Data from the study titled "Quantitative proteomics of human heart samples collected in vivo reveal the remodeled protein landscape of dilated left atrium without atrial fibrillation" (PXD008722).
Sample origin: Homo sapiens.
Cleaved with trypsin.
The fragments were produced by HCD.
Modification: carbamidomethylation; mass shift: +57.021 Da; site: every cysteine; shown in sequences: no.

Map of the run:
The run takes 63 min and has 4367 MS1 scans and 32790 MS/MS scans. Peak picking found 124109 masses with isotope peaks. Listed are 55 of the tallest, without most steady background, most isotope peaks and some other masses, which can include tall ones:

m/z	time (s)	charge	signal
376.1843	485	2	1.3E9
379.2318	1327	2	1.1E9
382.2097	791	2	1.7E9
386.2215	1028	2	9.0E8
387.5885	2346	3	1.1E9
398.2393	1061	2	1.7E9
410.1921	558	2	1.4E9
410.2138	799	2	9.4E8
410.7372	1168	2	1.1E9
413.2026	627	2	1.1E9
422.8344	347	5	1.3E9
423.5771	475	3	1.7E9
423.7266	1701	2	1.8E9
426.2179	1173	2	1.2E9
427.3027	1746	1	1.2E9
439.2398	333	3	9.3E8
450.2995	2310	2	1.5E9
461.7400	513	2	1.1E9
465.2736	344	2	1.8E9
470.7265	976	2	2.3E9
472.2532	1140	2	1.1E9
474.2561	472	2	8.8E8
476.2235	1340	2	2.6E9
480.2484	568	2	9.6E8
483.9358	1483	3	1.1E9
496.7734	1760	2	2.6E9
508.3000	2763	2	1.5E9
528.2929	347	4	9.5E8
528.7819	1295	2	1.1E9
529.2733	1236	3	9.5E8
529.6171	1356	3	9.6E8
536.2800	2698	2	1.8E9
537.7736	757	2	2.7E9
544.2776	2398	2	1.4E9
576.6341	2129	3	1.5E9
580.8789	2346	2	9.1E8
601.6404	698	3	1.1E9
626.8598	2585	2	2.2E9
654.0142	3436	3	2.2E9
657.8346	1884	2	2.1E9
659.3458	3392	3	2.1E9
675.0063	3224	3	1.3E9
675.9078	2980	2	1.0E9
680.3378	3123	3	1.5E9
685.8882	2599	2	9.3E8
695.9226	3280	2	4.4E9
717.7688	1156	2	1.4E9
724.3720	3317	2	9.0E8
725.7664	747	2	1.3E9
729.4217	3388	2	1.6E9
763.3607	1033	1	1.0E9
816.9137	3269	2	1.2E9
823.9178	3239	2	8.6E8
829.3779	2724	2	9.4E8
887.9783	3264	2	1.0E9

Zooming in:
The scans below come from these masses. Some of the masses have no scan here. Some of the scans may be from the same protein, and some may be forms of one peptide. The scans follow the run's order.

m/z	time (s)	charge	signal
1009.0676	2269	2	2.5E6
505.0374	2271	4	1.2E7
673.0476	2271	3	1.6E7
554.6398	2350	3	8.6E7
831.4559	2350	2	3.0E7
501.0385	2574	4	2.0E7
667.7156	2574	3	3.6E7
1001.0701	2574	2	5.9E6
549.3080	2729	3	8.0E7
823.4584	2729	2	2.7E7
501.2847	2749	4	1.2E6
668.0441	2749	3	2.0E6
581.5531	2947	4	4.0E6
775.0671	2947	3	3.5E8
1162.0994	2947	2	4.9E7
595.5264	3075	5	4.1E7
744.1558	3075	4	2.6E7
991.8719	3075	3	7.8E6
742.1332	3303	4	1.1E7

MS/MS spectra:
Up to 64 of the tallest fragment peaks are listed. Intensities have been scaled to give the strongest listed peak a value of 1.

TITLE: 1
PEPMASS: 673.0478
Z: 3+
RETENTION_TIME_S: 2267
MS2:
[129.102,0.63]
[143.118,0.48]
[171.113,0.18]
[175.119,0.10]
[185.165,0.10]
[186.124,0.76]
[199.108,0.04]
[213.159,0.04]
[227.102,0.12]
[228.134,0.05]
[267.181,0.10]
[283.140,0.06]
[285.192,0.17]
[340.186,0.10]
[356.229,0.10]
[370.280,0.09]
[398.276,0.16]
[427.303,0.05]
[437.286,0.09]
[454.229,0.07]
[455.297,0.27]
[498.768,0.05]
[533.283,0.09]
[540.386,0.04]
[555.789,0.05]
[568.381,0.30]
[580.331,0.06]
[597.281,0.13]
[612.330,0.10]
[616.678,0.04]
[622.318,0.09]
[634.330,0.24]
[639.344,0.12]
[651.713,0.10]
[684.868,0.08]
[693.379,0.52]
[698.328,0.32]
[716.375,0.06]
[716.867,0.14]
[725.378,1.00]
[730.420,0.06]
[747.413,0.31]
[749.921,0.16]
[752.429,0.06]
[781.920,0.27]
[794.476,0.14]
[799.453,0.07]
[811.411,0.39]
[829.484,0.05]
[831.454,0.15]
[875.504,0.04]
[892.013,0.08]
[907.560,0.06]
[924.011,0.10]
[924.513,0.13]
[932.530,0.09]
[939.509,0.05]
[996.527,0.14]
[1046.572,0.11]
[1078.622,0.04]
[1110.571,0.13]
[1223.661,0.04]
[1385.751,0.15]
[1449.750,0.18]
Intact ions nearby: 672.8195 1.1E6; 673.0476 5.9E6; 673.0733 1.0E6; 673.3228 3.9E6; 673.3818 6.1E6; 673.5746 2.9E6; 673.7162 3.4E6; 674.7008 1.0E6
Fragment assignments: 725.38 y13^2, 186.12 internal-GK, 693.38 y13-CH4SO^2, 143.12 a2, 811.41 y7, 698.33 y6, 747.41 y7-CH4SO, 568.38 b6, 455.30 b5, 781.92 y14^2, 634.33 y6-CH4SO, 1449.75 y13, 171.11 b2, 285.19 internal-VGK, 749.92 y14-CH4SO^2, 398.28 internal-GKVI, 831.45 y15^2, 1385.75 y13-CH4SO, 996.53 y9, 716.87 y13-NH3^2, 794.48 b8, 924.51 y17^2 M+1, 1110.57 y10, 597.28 y5, 227.10 internal-PE, 639.34 internal-PELNGK, 1046.57 y10-CH4SO, 924.01 y17^2, 612.33 y11^2, 340.19 internal-IPE, 175.12 y1, 185.17 internal-VI-CO, 356.23 b4, 651.71 parent-CH4SO^3, 932.53 y9-CH4SO, 437.29 b5-H2O, 533.28 y5-CH4SO, 892.01 y17-CH4SO^2, 799.45 y15-CH4SO^2, 454.23 internal-PELN, 907.56 b9, 580.33 y11-CH4SO^2, 716.38 y13-H2O^2, 228.13 b3, 939.51 y8, 555.79 y10^2, 427.30 a5, 498.77 y9^2, 1223.66 y11, 540.39 a6, 199.11 internal-PE-CO, 875.50 y8-CH4SO, 213.16 internal-VI, 1078.62 b11
Top hit: AVGKVIPELNGKLTGM[+15.9949]AFR
Confidence: almost certain, 99%
Not ruled out: none
From: Glyceraldehyde-3-phosphate dehydrogenase (GAPDH, P04406)

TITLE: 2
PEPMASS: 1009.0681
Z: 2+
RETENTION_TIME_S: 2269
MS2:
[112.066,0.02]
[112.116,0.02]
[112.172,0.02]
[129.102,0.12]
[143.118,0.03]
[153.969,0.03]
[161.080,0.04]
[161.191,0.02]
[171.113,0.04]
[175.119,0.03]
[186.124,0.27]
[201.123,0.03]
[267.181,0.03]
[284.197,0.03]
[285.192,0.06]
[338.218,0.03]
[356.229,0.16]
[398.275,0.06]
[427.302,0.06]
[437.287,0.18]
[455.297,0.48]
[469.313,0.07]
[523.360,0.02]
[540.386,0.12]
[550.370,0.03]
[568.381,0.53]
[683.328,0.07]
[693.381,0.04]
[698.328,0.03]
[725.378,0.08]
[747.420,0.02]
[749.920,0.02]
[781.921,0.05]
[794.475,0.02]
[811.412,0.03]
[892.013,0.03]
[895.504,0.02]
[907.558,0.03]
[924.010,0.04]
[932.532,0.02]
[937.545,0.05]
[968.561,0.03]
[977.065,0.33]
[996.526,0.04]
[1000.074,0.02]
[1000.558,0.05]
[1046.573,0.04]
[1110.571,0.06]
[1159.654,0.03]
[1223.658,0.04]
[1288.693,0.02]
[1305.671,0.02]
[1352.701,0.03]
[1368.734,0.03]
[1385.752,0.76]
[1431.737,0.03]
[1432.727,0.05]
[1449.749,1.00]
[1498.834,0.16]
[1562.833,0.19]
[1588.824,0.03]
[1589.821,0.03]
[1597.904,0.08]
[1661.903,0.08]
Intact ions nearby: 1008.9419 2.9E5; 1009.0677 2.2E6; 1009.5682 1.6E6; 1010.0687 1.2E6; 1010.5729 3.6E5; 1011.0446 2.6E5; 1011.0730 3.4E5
Same neutral mass as scan 1, at another charge and at about the same time. Recurring here: that scan's y7, y9, y10, y11, y13, y13^2, y14^2 and y17^2.
Fragment assignments: 1449.75 y13, 1385.75 y13-CH4SO, 568.38 b6, 455.30 b5, 977.07 parent-CH4SO^2, 186.12 internal-GK, 1562.83 y14, 437.29 b5-H2O, 1498.83 y14-CH4SO, 356.23 b4, 540.39 a6, 725.38 y13^2, 1597.90 y15-CH4SO, 1661.90 y15, 427.30 a5, 398.28 internal-GKVI, 1110.57 y10, 285.19 internal-VGK, 781.92 y14^2, 1000.56 parent-NH3^2, 1432.73 y13-NH3, 1223.66 y11, 924.01 y17^2, 996.53 y9, 171.11 b2, 1046.57 y10-CH4SO, 693.38 y13-CH4SO^2, 1159.65 y11-CH4SO, 175.12 y1, 892.01 y17-CH4SO^2, 338.22 b4-H2O, 143.12 a2, 811.41 y7, 698.33 y6, 1352.70 y12, 907.56 b9, 550.37 b6-H2O, 1431.74 y13-H2O, 895.50 y16^2, 794.48 b8, 932.53 y9-CH4SO, 749.92 y14-CH4SO^2, 1288.69 y12-CH4SO
Top hit: AVGKVIPELNGKLTGM[+15.9949]AFR
Confidence: almost certain, 99%
Not ruled out: none
From: Glyceraldehyde-3-phosphate dehydrogenase (GAPDH, P04406)

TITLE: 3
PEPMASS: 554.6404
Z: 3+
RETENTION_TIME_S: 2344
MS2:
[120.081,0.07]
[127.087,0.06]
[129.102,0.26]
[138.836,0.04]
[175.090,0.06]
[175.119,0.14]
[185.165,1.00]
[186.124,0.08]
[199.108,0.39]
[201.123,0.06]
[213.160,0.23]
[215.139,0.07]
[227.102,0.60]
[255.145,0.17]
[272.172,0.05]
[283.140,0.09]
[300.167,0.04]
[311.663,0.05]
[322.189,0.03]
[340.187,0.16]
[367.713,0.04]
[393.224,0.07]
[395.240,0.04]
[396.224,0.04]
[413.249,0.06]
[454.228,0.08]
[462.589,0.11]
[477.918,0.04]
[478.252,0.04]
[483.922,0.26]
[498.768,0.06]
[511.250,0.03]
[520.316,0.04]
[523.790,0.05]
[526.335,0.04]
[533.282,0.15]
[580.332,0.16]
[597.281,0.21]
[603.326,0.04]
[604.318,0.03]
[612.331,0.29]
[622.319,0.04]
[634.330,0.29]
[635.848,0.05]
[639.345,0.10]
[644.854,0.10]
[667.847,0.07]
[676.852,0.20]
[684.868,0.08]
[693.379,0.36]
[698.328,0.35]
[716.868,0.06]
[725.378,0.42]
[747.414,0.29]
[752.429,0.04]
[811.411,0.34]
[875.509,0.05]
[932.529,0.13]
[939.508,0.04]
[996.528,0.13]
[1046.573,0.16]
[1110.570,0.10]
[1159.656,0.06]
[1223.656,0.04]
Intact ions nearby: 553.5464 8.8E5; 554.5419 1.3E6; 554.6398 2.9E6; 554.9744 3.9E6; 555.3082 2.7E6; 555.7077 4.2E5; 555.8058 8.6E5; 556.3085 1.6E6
Relative to scan 1, this peptide measures about 355.22 Da lighter. Recurring here: that scan's y7, y8, y9, y9^2, y10, y11, y11^2 and y13^2. Shifted by that mass: scan 1's b6 to 213.16 (b2 here).
Fragment assignments: 185.17 a2, 227.10 internal-PE, 725.38 y13^2, 199.11 internal-PE-CO, 693.38 y13-CH4SO^2, 698.33 y6, 811.41 y7, 612.33 y11^2, 747.41 y7-CH4SO, 634.33 y6-CH4SO, 483.92 y13^3, 213.16 b2, 597.28 y5, 676.85 y12^2, 580.33 y11-CH4SO^2, 1046.57 y10-CH4SO, 340.19 internal-IPE, 533.28 y5-CH4SO, 175.12 y1, 932.53 y9-CH4SO, 996.53 y9, 644.85 y12-CH4SO^2, 639.35 internal-PELNGK, 1110.57 y10, 454.23 internal-PELN, 186.12 internal-GK, 667.85 y12-H2O^2, 393.22 y3, 215.14 internal-LT, 120.08 F immonium, 716.87 y13-NH3^2, 498.77 y9^2, 1159.66 y11-CH4SO, 413.25 internal-LNGK, 875.51 y8-CH4SO, 939.51 y8, 1223.66 y11, 603.33 y11-H2O^2, 300.17 internal-NGK, 511.25 internal-PELNG, 322.19 y2
Top hit: VIPELNGKLTGM[+15.9949]AFR
Confidence: almost certain, 99%
Not ruled out: none
From: Glyceraldehyde-3-phosphate dehydrogenase (GAPDH, P04406)

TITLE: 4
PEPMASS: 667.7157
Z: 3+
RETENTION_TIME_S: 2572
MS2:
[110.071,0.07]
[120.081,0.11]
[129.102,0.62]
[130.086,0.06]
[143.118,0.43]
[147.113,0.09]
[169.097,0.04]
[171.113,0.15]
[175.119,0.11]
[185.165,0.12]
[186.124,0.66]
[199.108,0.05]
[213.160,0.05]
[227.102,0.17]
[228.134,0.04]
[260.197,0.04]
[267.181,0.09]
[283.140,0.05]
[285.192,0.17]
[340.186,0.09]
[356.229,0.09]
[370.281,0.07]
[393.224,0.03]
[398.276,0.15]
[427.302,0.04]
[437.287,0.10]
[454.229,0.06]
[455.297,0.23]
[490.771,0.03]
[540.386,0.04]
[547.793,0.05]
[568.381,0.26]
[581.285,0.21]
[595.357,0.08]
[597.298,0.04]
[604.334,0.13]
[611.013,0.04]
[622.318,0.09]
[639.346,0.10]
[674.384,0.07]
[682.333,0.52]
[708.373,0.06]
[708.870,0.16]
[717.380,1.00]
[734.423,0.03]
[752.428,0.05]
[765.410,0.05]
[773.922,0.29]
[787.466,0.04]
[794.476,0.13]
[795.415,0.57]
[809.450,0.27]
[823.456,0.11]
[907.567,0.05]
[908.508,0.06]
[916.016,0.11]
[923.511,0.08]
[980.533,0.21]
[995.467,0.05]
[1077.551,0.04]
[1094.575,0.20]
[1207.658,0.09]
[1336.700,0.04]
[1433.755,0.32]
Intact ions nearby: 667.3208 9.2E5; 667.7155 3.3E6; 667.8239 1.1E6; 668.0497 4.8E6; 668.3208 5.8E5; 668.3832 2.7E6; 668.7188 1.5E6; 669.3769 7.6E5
Compared with scan 1, the neutral mass is about 16.00 Da lighter. Recurring here: scan 1's b2, b3, b4, b5, b6, b8, b9 and y1. Moved by the same mass: scan 1's y5 to 581.29, y6 to 682.33, y7 to 795.42, y8 to 923.51, y9 to 980.53.
Fragment assignments: 717.38 y13^2, 186.12 internal-GK, 795.42 y7, 682.33 y6, 143.12 a2, 1433.76 y13, 773.92 y14^2, 568.38 b6, 455.30 b5, 581.29 y5, 980.53 y9, 1094.58 y10, 285.19 internal-VGK, 227.10 internal-PE, 708.87 y13-NH3^2, 171.11 b2, 398.28 internal-GKVI, 604.33 y11^2, 794.48 b8, 185.17 internal-VI-CO, 916.02 y17^2, 120.08 F immonium, 823.46 y15^2, 175.12 y1, 639.35 internal-PELNGK, 437.29 b5-H2O, 356.23 b4, 340.19 internal-IPE, 1207.66 y11, 923.51 y8, 454.23 internal-PELN, 708.37 y13-H2O^2, 199.11 internal-PE-CO, 907.57 b9, 213.16 internal-VI, 765.41 y14-NH3^2, 547.79 y10^2, 1336.70 y12, 540.39 a6, 1077.55 y10-NH3, 228.13 b3, 427.30 a5, 611.01 y17^3, 393.22 y3, 490.77 y9^2
Top hit: AVGKVIPELNGKLTGMAFR
Confidence: almost certain, 99%
Not ruled out: none
From: Glyceraldehyde-3-phosphate dehydrogenase (GAPDH, P04406)

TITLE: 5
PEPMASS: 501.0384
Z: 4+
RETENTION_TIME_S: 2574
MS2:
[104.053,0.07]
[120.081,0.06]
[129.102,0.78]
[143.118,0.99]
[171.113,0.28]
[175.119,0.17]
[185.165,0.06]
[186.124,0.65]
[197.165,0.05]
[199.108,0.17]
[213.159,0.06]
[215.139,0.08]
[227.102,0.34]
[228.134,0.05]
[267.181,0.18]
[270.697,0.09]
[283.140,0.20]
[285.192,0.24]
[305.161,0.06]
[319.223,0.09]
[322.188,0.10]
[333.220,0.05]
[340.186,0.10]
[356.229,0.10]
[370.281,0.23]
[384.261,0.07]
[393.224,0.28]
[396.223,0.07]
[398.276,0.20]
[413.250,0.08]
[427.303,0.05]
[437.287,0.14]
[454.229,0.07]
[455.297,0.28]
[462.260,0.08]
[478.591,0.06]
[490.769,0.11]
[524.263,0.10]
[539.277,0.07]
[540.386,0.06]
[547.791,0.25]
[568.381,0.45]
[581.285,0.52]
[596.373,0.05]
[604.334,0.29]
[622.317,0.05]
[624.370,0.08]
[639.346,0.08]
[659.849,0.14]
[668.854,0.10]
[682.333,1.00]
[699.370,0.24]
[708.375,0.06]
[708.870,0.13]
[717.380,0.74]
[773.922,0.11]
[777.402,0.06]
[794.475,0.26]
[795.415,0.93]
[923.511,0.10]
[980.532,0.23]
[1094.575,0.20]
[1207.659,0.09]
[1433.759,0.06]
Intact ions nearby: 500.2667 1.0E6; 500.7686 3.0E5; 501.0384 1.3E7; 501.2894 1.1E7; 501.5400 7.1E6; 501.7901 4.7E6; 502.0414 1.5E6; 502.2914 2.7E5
The same neutral mass as scan 4, in a different charge state and at about the same time. Shared peaks include that scan's y9^2, y10, y10^2, y11, y11^2, y13, y13^2 and y14^2.
Fragment assignments: 682.33 y6, 143.12 a2, 795.42 y7, 717.38 y13^2, 186.12 internal-GK, 581.29 y5, 568.38 b6, 227.10 internal-PE, 604.33 y11^2, 171.11 b2, 455.30 b5, 393.22 y3, 794.48 b8, 547.79 y10^2, 285.19 internal-VGK, 980.53 y9, 398.28 internal-GKVI, 1094.58 y10, 175.12 y1, 199.11 internal-PE-CO, 659.85 y12-H2O^2, 437.29 b5-H2O, 708.87 y13-NH3^2, 773.92 y14^2, 490.77 y9^2, 340.19 internal-IPE, 923.51 y8, 668.85 y12^2, 322.19 y2, 524.26 y4, 356.23 b4, 1207.66 y11, 462.26 y8^2, 639.35 internal-PELNGK, 413.25 internal-LNGK, 215.14 internal-LT, 539.28 y10-NH3^2, 104.05 M immonium, 454.23 internal-PELN, 384.26 internal-VGKV, 185.17 internal-VI-CO, 540.39 a6, 120.08 F immonium, 1433.76 y13, 708.38 y13-H2O^2, 478.59 y13^3, 777.40 y7-H2O, 213.16 internal-VI, 305.16 y2-NH3, 228.13 b3, 427.30 a5, 333.22 b7^2
Top hit: AVGKVIPELNGKLTGMAFR
Confidence: almost certain, 99%
Not ruled out: none
From: Glyceraldehyde-3-phosphate dehydrogenase (GAPDH, P04406)

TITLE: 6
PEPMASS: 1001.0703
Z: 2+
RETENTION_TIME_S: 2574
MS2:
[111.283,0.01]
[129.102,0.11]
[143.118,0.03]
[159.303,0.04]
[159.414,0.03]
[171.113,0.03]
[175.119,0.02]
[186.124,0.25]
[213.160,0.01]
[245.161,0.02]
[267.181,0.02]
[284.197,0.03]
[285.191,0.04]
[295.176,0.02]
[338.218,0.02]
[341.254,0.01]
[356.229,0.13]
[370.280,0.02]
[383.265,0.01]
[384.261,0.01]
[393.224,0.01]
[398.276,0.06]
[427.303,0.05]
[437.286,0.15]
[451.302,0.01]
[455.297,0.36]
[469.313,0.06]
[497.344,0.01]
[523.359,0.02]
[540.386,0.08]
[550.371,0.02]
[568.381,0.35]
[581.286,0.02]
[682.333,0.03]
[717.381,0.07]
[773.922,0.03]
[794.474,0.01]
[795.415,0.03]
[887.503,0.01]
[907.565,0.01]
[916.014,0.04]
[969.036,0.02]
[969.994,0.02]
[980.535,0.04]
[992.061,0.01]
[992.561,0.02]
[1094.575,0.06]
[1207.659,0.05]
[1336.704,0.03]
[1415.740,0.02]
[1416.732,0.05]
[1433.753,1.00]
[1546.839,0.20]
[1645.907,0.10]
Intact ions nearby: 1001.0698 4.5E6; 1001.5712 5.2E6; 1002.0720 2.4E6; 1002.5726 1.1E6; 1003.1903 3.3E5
The same neutral mass as scan 4, in a different charge state and at about the same time. Recurring here: that scan's y9, y10, y11, y12, y13, y13^2, y14^2 and y17^2.
Fragment assignments: 1433.75 y13, 455.30 b5, 568.38 b6, 186.12 internal-GK, 1546.84 y14, 437.29 b5-H2O, 356.23 b4, 1645.91 y15, 540.39 a6, 717.38 y13^2, 1094.58 y10, 398.28 internal-GKVI, 1207.66 y11, 1416.73 y13-NH3, 427.30 a5, 285.19 internal-VGK, 916.01 y17^2, 980.54 y9, 171.11 b2, 1336.70 y12, 773.92 y14^2, 143.12 a2, 795.42 y7, 682.33 y6, 992.56 parent-NH3^2, 338.22 b4-H2O, 175.12 y1, 550.37 b6-H2O, 581.29 y5, 1415.74 y13-H2O, 794.47 b8, 887.50 y16^2, 907.57 b9, 384.26 internal-VGKV, 992.06 parent-H2O^2, 393.22 y3, 213.16 internal-VI, 341.25 internal-KVI
Top hit: AVGKVIPELNGKLTGMAFR
Confidence: almost certain, 99%
Not ruled out: none
From: Glyceraldehyde-3-phosphate dehydrogenase (GAPDH, P04406)

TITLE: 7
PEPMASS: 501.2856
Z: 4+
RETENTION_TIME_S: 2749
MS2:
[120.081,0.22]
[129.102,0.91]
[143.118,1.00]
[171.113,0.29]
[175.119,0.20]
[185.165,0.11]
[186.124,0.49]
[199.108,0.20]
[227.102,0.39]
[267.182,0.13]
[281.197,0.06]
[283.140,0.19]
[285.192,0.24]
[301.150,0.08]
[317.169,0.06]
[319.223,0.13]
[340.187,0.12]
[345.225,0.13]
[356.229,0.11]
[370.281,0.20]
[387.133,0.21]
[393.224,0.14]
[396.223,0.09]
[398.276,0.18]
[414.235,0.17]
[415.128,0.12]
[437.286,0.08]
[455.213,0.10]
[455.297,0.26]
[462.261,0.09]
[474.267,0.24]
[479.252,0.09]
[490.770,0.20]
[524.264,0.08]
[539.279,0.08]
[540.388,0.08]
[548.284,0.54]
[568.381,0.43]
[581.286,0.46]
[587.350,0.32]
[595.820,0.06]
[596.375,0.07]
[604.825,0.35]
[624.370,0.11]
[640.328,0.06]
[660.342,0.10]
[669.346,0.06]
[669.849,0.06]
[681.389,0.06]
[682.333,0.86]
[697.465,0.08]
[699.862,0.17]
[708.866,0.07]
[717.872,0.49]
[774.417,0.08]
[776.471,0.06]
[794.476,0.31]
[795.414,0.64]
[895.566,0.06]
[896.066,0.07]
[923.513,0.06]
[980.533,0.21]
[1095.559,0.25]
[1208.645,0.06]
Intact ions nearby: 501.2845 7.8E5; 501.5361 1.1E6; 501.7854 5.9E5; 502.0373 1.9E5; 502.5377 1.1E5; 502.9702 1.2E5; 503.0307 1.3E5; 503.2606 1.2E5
Relative to scan 6, the neutral mass is about 0.99 Da heavier. Recurring here: scan 6's b6, b8, y1, y3, y5, y6, y7 and y9. Shifted by that mass, divided by the ion's charge: scan 6's y10 to 1095.56, y11 to 1208.65, y13^2 to 717.87, y14^2 to 774.42.
Fragment assignments: 143.12 a2, 682.33 y6, 795.41 y7, 548.28 y10^2, 186.12 internal-GK, 717.87 y13^2, 581.29 y5, 568.38 b6, 227.10 internal-PE, 604.83 y11^2, 794.48 b8, 171.11 b2, 455.30 b5, 1095.56 y10, 285.19 internal-VGK, 120.08 F immonium, 980.53 y9, 199.11 internal-PE-CO, 175.12 y1, 490.77 y9^2, 398.28 internal-GKVI, 414.24 internal-LN[+0.9840]GK, 393.22 y3, 340.19 internal-IPE, 356.23 b4, 455.21 internal-PELN[+0.9840], 660.34 y12-H2O^2, 462.26 y8^2, 540.39 a6, 437.29 b5-H2O, 301.15 internal-N[+0.9840]GK, 774.42 y14^2, 539.28 y10-H2O^2, 524.26 y4, 708.87 y13-H2O^2, 669.85 y12^2 M+1, 1208.65 y11, 669.35 y12^2, 923.51 y8, 776.47 b8-H2O, 595.82 y11-H2O^2, 640.33 internal-PELN[+0.9840]GK
Top hit: AVGKVIPELN[+0.9840]GKLTGMAFR
Confidence: almost certain, 99%
Not ruled out: none
From: Glyceraldehyde-3-phosphate dehydrogenase (GAPDH, P04406)

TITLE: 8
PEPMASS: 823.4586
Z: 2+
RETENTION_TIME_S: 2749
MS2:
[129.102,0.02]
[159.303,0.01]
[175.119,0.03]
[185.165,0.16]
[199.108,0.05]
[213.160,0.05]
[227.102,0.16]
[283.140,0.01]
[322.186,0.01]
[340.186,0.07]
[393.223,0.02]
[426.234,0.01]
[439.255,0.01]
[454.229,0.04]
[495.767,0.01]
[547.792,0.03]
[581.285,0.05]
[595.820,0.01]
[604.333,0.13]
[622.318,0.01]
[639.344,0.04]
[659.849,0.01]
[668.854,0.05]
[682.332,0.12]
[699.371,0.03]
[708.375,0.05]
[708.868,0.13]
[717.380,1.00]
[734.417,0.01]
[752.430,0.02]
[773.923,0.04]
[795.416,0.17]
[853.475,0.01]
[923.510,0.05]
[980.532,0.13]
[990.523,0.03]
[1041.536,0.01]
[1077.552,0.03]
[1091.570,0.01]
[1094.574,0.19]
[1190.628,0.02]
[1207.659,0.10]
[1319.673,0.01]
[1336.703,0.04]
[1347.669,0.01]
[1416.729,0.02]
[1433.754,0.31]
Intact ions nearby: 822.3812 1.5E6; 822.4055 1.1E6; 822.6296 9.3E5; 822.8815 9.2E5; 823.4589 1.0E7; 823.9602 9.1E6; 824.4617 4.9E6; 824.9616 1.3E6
Compared with scan 3, the neutral mass is about 16.00 Da lighter. Recurring here: that scan's b2, y1, y2 and y3. Moved by the same mass: that scan's y5 to 581.29, y6 to 682.33, y7 to 795.42, y8 to 923.51, y9 to 980.53.
Fragment assignments: 717.38 y13^2, 1433.75 y13, 1094.57 y10, 795.42 y7, 185.17 a2, 227.10 internal-PE, 604.33 y11^2, 980.53 y9, 708.87 y13-NH3^2, 682.33 y6, 1207.66 y11, 340.19 internal-IPE, 581.29 y5, 199.11 internal-PE-CO, 668.85 y12^2, 708.38 y13-H2O^2, 213.16 b2, 923.51 y8, 1336.70 y12, 639.34 internal-PELNGK, 454.23 internal-PELN, 773.92 y14^2, 175.12 y1, 1077.55 y10-NH3, 547.79 y10^2, 1416.73 y13-NH3, 1190.63 y11-NH3, 393.22 y3, 439.26 b4, 322.19 y2, 659.85 y12-H2O^2, 595.82 y11-NH3^2, 1319.67 y12-NH3
Top hit: VIPELNGKLTGMAFR
Confidence: almost certain, 99%
Not ruled out: none
From: Glyceraldehyde-3-phosphate dehydrogenase (GAPDH, P04406)

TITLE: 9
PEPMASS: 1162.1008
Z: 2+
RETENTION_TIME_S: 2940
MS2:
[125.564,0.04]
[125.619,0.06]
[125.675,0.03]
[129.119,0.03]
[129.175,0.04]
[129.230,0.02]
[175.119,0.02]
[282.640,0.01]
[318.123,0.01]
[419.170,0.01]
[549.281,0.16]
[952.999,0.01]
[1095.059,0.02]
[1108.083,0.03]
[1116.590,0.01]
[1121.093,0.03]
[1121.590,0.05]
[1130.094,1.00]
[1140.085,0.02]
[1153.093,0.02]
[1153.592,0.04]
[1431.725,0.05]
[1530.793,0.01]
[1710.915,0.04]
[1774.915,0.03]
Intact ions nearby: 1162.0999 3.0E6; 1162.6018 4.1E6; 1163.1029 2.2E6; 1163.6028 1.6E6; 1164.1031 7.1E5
Fragment assignments: 1130.09 parent-CH4SO^2, 549.28 y4, 1431.73 y13, 1710.92 b17-CH4SO, 1153.59 parent-NH3^2, 1774.92 b17, 1153.09 parent-H2O^2, 175.12 y1, 1530.79 y14, 419.17 y3-NH3, 318.12 y2-NH3, 953.00 y17^2
Top hit: LTGM[+15.9949]AFRVPTANVSVVDLTCR
Confidence: highly likely, 90%
Not ruled out: none
From: Glyceraldehyde-3-phosphate dehydrogenase (GAPDH, P04406)

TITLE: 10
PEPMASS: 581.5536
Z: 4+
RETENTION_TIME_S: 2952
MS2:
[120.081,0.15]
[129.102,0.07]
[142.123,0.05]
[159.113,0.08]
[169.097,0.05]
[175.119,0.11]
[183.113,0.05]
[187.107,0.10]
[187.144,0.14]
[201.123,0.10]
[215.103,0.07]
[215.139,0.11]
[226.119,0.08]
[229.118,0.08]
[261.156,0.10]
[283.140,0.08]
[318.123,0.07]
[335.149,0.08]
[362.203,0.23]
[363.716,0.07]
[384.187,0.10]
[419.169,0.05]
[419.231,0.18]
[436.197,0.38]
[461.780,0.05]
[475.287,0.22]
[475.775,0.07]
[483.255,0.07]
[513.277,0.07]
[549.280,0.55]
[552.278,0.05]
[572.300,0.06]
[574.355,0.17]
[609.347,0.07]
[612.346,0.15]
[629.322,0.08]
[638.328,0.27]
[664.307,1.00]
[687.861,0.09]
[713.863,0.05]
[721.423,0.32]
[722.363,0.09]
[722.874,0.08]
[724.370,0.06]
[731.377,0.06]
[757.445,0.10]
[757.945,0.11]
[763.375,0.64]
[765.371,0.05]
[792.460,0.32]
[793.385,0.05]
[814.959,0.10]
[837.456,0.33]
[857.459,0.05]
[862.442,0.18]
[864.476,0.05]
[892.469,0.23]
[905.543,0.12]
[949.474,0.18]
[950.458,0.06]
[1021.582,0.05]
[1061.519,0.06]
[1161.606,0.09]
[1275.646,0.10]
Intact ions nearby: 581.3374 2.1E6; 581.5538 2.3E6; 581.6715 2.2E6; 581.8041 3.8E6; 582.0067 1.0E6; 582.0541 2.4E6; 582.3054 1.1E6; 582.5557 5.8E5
Fragment assignments: 664.31 y5, 763.38 y6, 549.28 y4, 436.20 y3, 638.33 b12^2, 892.47 b8, 862.44 y7, 949.47 y8, 120.08 F immonium, 187.14 a2, 175.12 y1, 215.14 b2, 201.12 internal-DL-CO, 384.19 internal-PTAN, 1275.65 b12, 187.11 internal-VS, 687.86 b13^2, 1161.61 b11, 335.15 y2, 159.11 internal-VS-CO, 629.32 b12-H2O^2, 229.12 internal-DL, 215.10 internal-VD, 483.26 internal-PTANV, 318.12 y2-NH3, 572.30 b11-H2O^2, 731.38 b14^2, 864.48 a8, 419.17 y3-NH3, 169.10 internal-VS-H2O
Top hit: LTGM[+15.9949]AFRVPTANVSVVDLTCR
Confidence: almost certain, 99%
Not ruled out: none
From: Glyceraldehyde-3-phosphate dehydrogenase (GAPDH, P04406)

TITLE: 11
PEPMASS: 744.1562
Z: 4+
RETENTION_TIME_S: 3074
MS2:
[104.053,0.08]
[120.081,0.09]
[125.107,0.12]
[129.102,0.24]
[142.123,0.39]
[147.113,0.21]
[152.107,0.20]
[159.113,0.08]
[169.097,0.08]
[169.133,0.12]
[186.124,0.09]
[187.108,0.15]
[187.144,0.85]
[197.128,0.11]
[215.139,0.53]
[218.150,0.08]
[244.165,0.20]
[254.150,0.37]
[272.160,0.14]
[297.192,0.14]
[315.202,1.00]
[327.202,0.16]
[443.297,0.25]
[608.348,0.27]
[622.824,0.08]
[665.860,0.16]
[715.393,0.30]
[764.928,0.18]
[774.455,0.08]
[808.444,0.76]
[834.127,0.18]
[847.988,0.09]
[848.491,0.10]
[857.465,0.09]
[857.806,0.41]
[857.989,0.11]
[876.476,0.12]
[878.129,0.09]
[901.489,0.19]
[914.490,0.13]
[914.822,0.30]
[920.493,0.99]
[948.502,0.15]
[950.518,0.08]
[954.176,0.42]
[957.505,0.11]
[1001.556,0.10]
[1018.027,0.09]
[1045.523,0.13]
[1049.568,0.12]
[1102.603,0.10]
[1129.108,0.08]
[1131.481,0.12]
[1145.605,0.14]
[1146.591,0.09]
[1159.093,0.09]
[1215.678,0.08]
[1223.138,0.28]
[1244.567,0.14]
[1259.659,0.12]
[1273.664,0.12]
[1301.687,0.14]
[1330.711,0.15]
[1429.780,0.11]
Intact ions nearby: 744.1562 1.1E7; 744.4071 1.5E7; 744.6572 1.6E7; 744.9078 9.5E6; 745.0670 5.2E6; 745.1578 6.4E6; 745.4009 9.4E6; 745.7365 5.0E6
Fragment assignments: 315.20 y3, 920.49 y25^3, 187.14 a2, 808.44 y14^2, 215.14 b2, 954.18 y26^3, 857.81 y23^3, 254.15 b3-H2O, 715.39 y12^2, 608.35 y10^2, 443.30 y4, 129.10 y1-H2O, 147.11 y1, 244.17 a3, 901.49 y24^3, 764.93 y13^2, 834.13 y22^3, 665.86 y11^2, 187.11 internal-VS, 1330.71 y11, 272.16 b3, 1145.61 b11, 297.19 y3-H2O, 876.48 b8, 1259.66 b12, 1049.57 y19^2, 197.13 b2-H2O, 1429.78 y12, 1102.60 y9, 1001.56 y8, 120.08 F immonium, 169.10 internal-PA, 218.15 y2, 159.11 internal-VS-CO, 1215.68 y10, 950.52 y17^2, 104.05 M immonium
Top hit: LTGMAFRVPTANVSVVDLTCRLEKPAK
Confidence: almost certain, 99%
Not ruled out: none
From: Glyceraldehyde-3-phosphate dehydrogenase (GAPDH, P04406)

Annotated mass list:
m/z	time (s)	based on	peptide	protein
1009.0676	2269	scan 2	AVGKVIPELNGKLTGM[+15.9949]AFR	GAPDH
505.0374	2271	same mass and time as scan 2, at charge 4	AVGKVIPELNGKLTGM[+15.9949]AFR	GAPDH
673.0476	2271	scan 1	AVGKVIPELNGKLTGM[+15.9949]AFR	GAPDH
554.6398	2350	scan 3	VIPELNGKLTGM[+15.9949]AFR	GAPDH
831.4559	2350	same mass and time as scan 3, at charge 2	VIPELNGKLTGM[+15.9949]AFR	GAPDH
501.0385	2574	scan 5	AVGKVIPELNGKLTGMAFR	GAPDH
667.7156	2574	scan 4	AVGKVIPELNGKLTGMAFR	GAPDH
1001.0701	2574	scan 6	AVGKVIPELNGKLTGMAFR	GAPDH
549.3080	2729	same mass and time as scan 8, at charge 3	VIPELNGKLTGMAFR	GAPDH
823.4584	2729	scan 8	VIPELNGKLTGMAFR	GAPDH
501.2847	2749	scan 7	AVGKVIPELN[+0.9840]GKLTGMAFR	GAPDH
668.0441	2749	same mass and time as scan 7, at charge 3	AVGKVIPELN[+0.9840]GKLTGMAFR	GAPDH
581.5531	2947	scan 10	LTGM[+15.9949]AFRVPTANVSVVDLTCR	GAPDH
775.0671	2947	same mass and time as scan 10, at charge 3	LTGM[+15.9949]AFRVPTANVSVVDLTCR	GAPDH
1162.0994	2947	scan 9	LTGM[+15.9949]AFRVPTANVSVVDLTCR	GAPDH
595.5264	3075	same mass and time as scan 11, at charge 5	LTGMAFRVPTANVSVVDLTCRLEKPAK	GAPDH
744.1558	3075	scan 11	LTGMAFRVPTANVSVVDLTCRLEKPAK	GAPDH
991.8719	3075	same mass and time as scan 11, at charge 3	LTGMAFRVPTANVSVVDLTCRLEKPAK	GAPDH
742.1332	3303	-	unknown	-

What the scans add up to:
- Scans 1, 2, 3, 4, 5, 6, 7, 8, 9, 10 and 11: 4 peptides of Glyceraldehyde-3-phosphate dehydrogenase (GAPDH, P04406). These scans cover residues 216-254 of its 335 residues.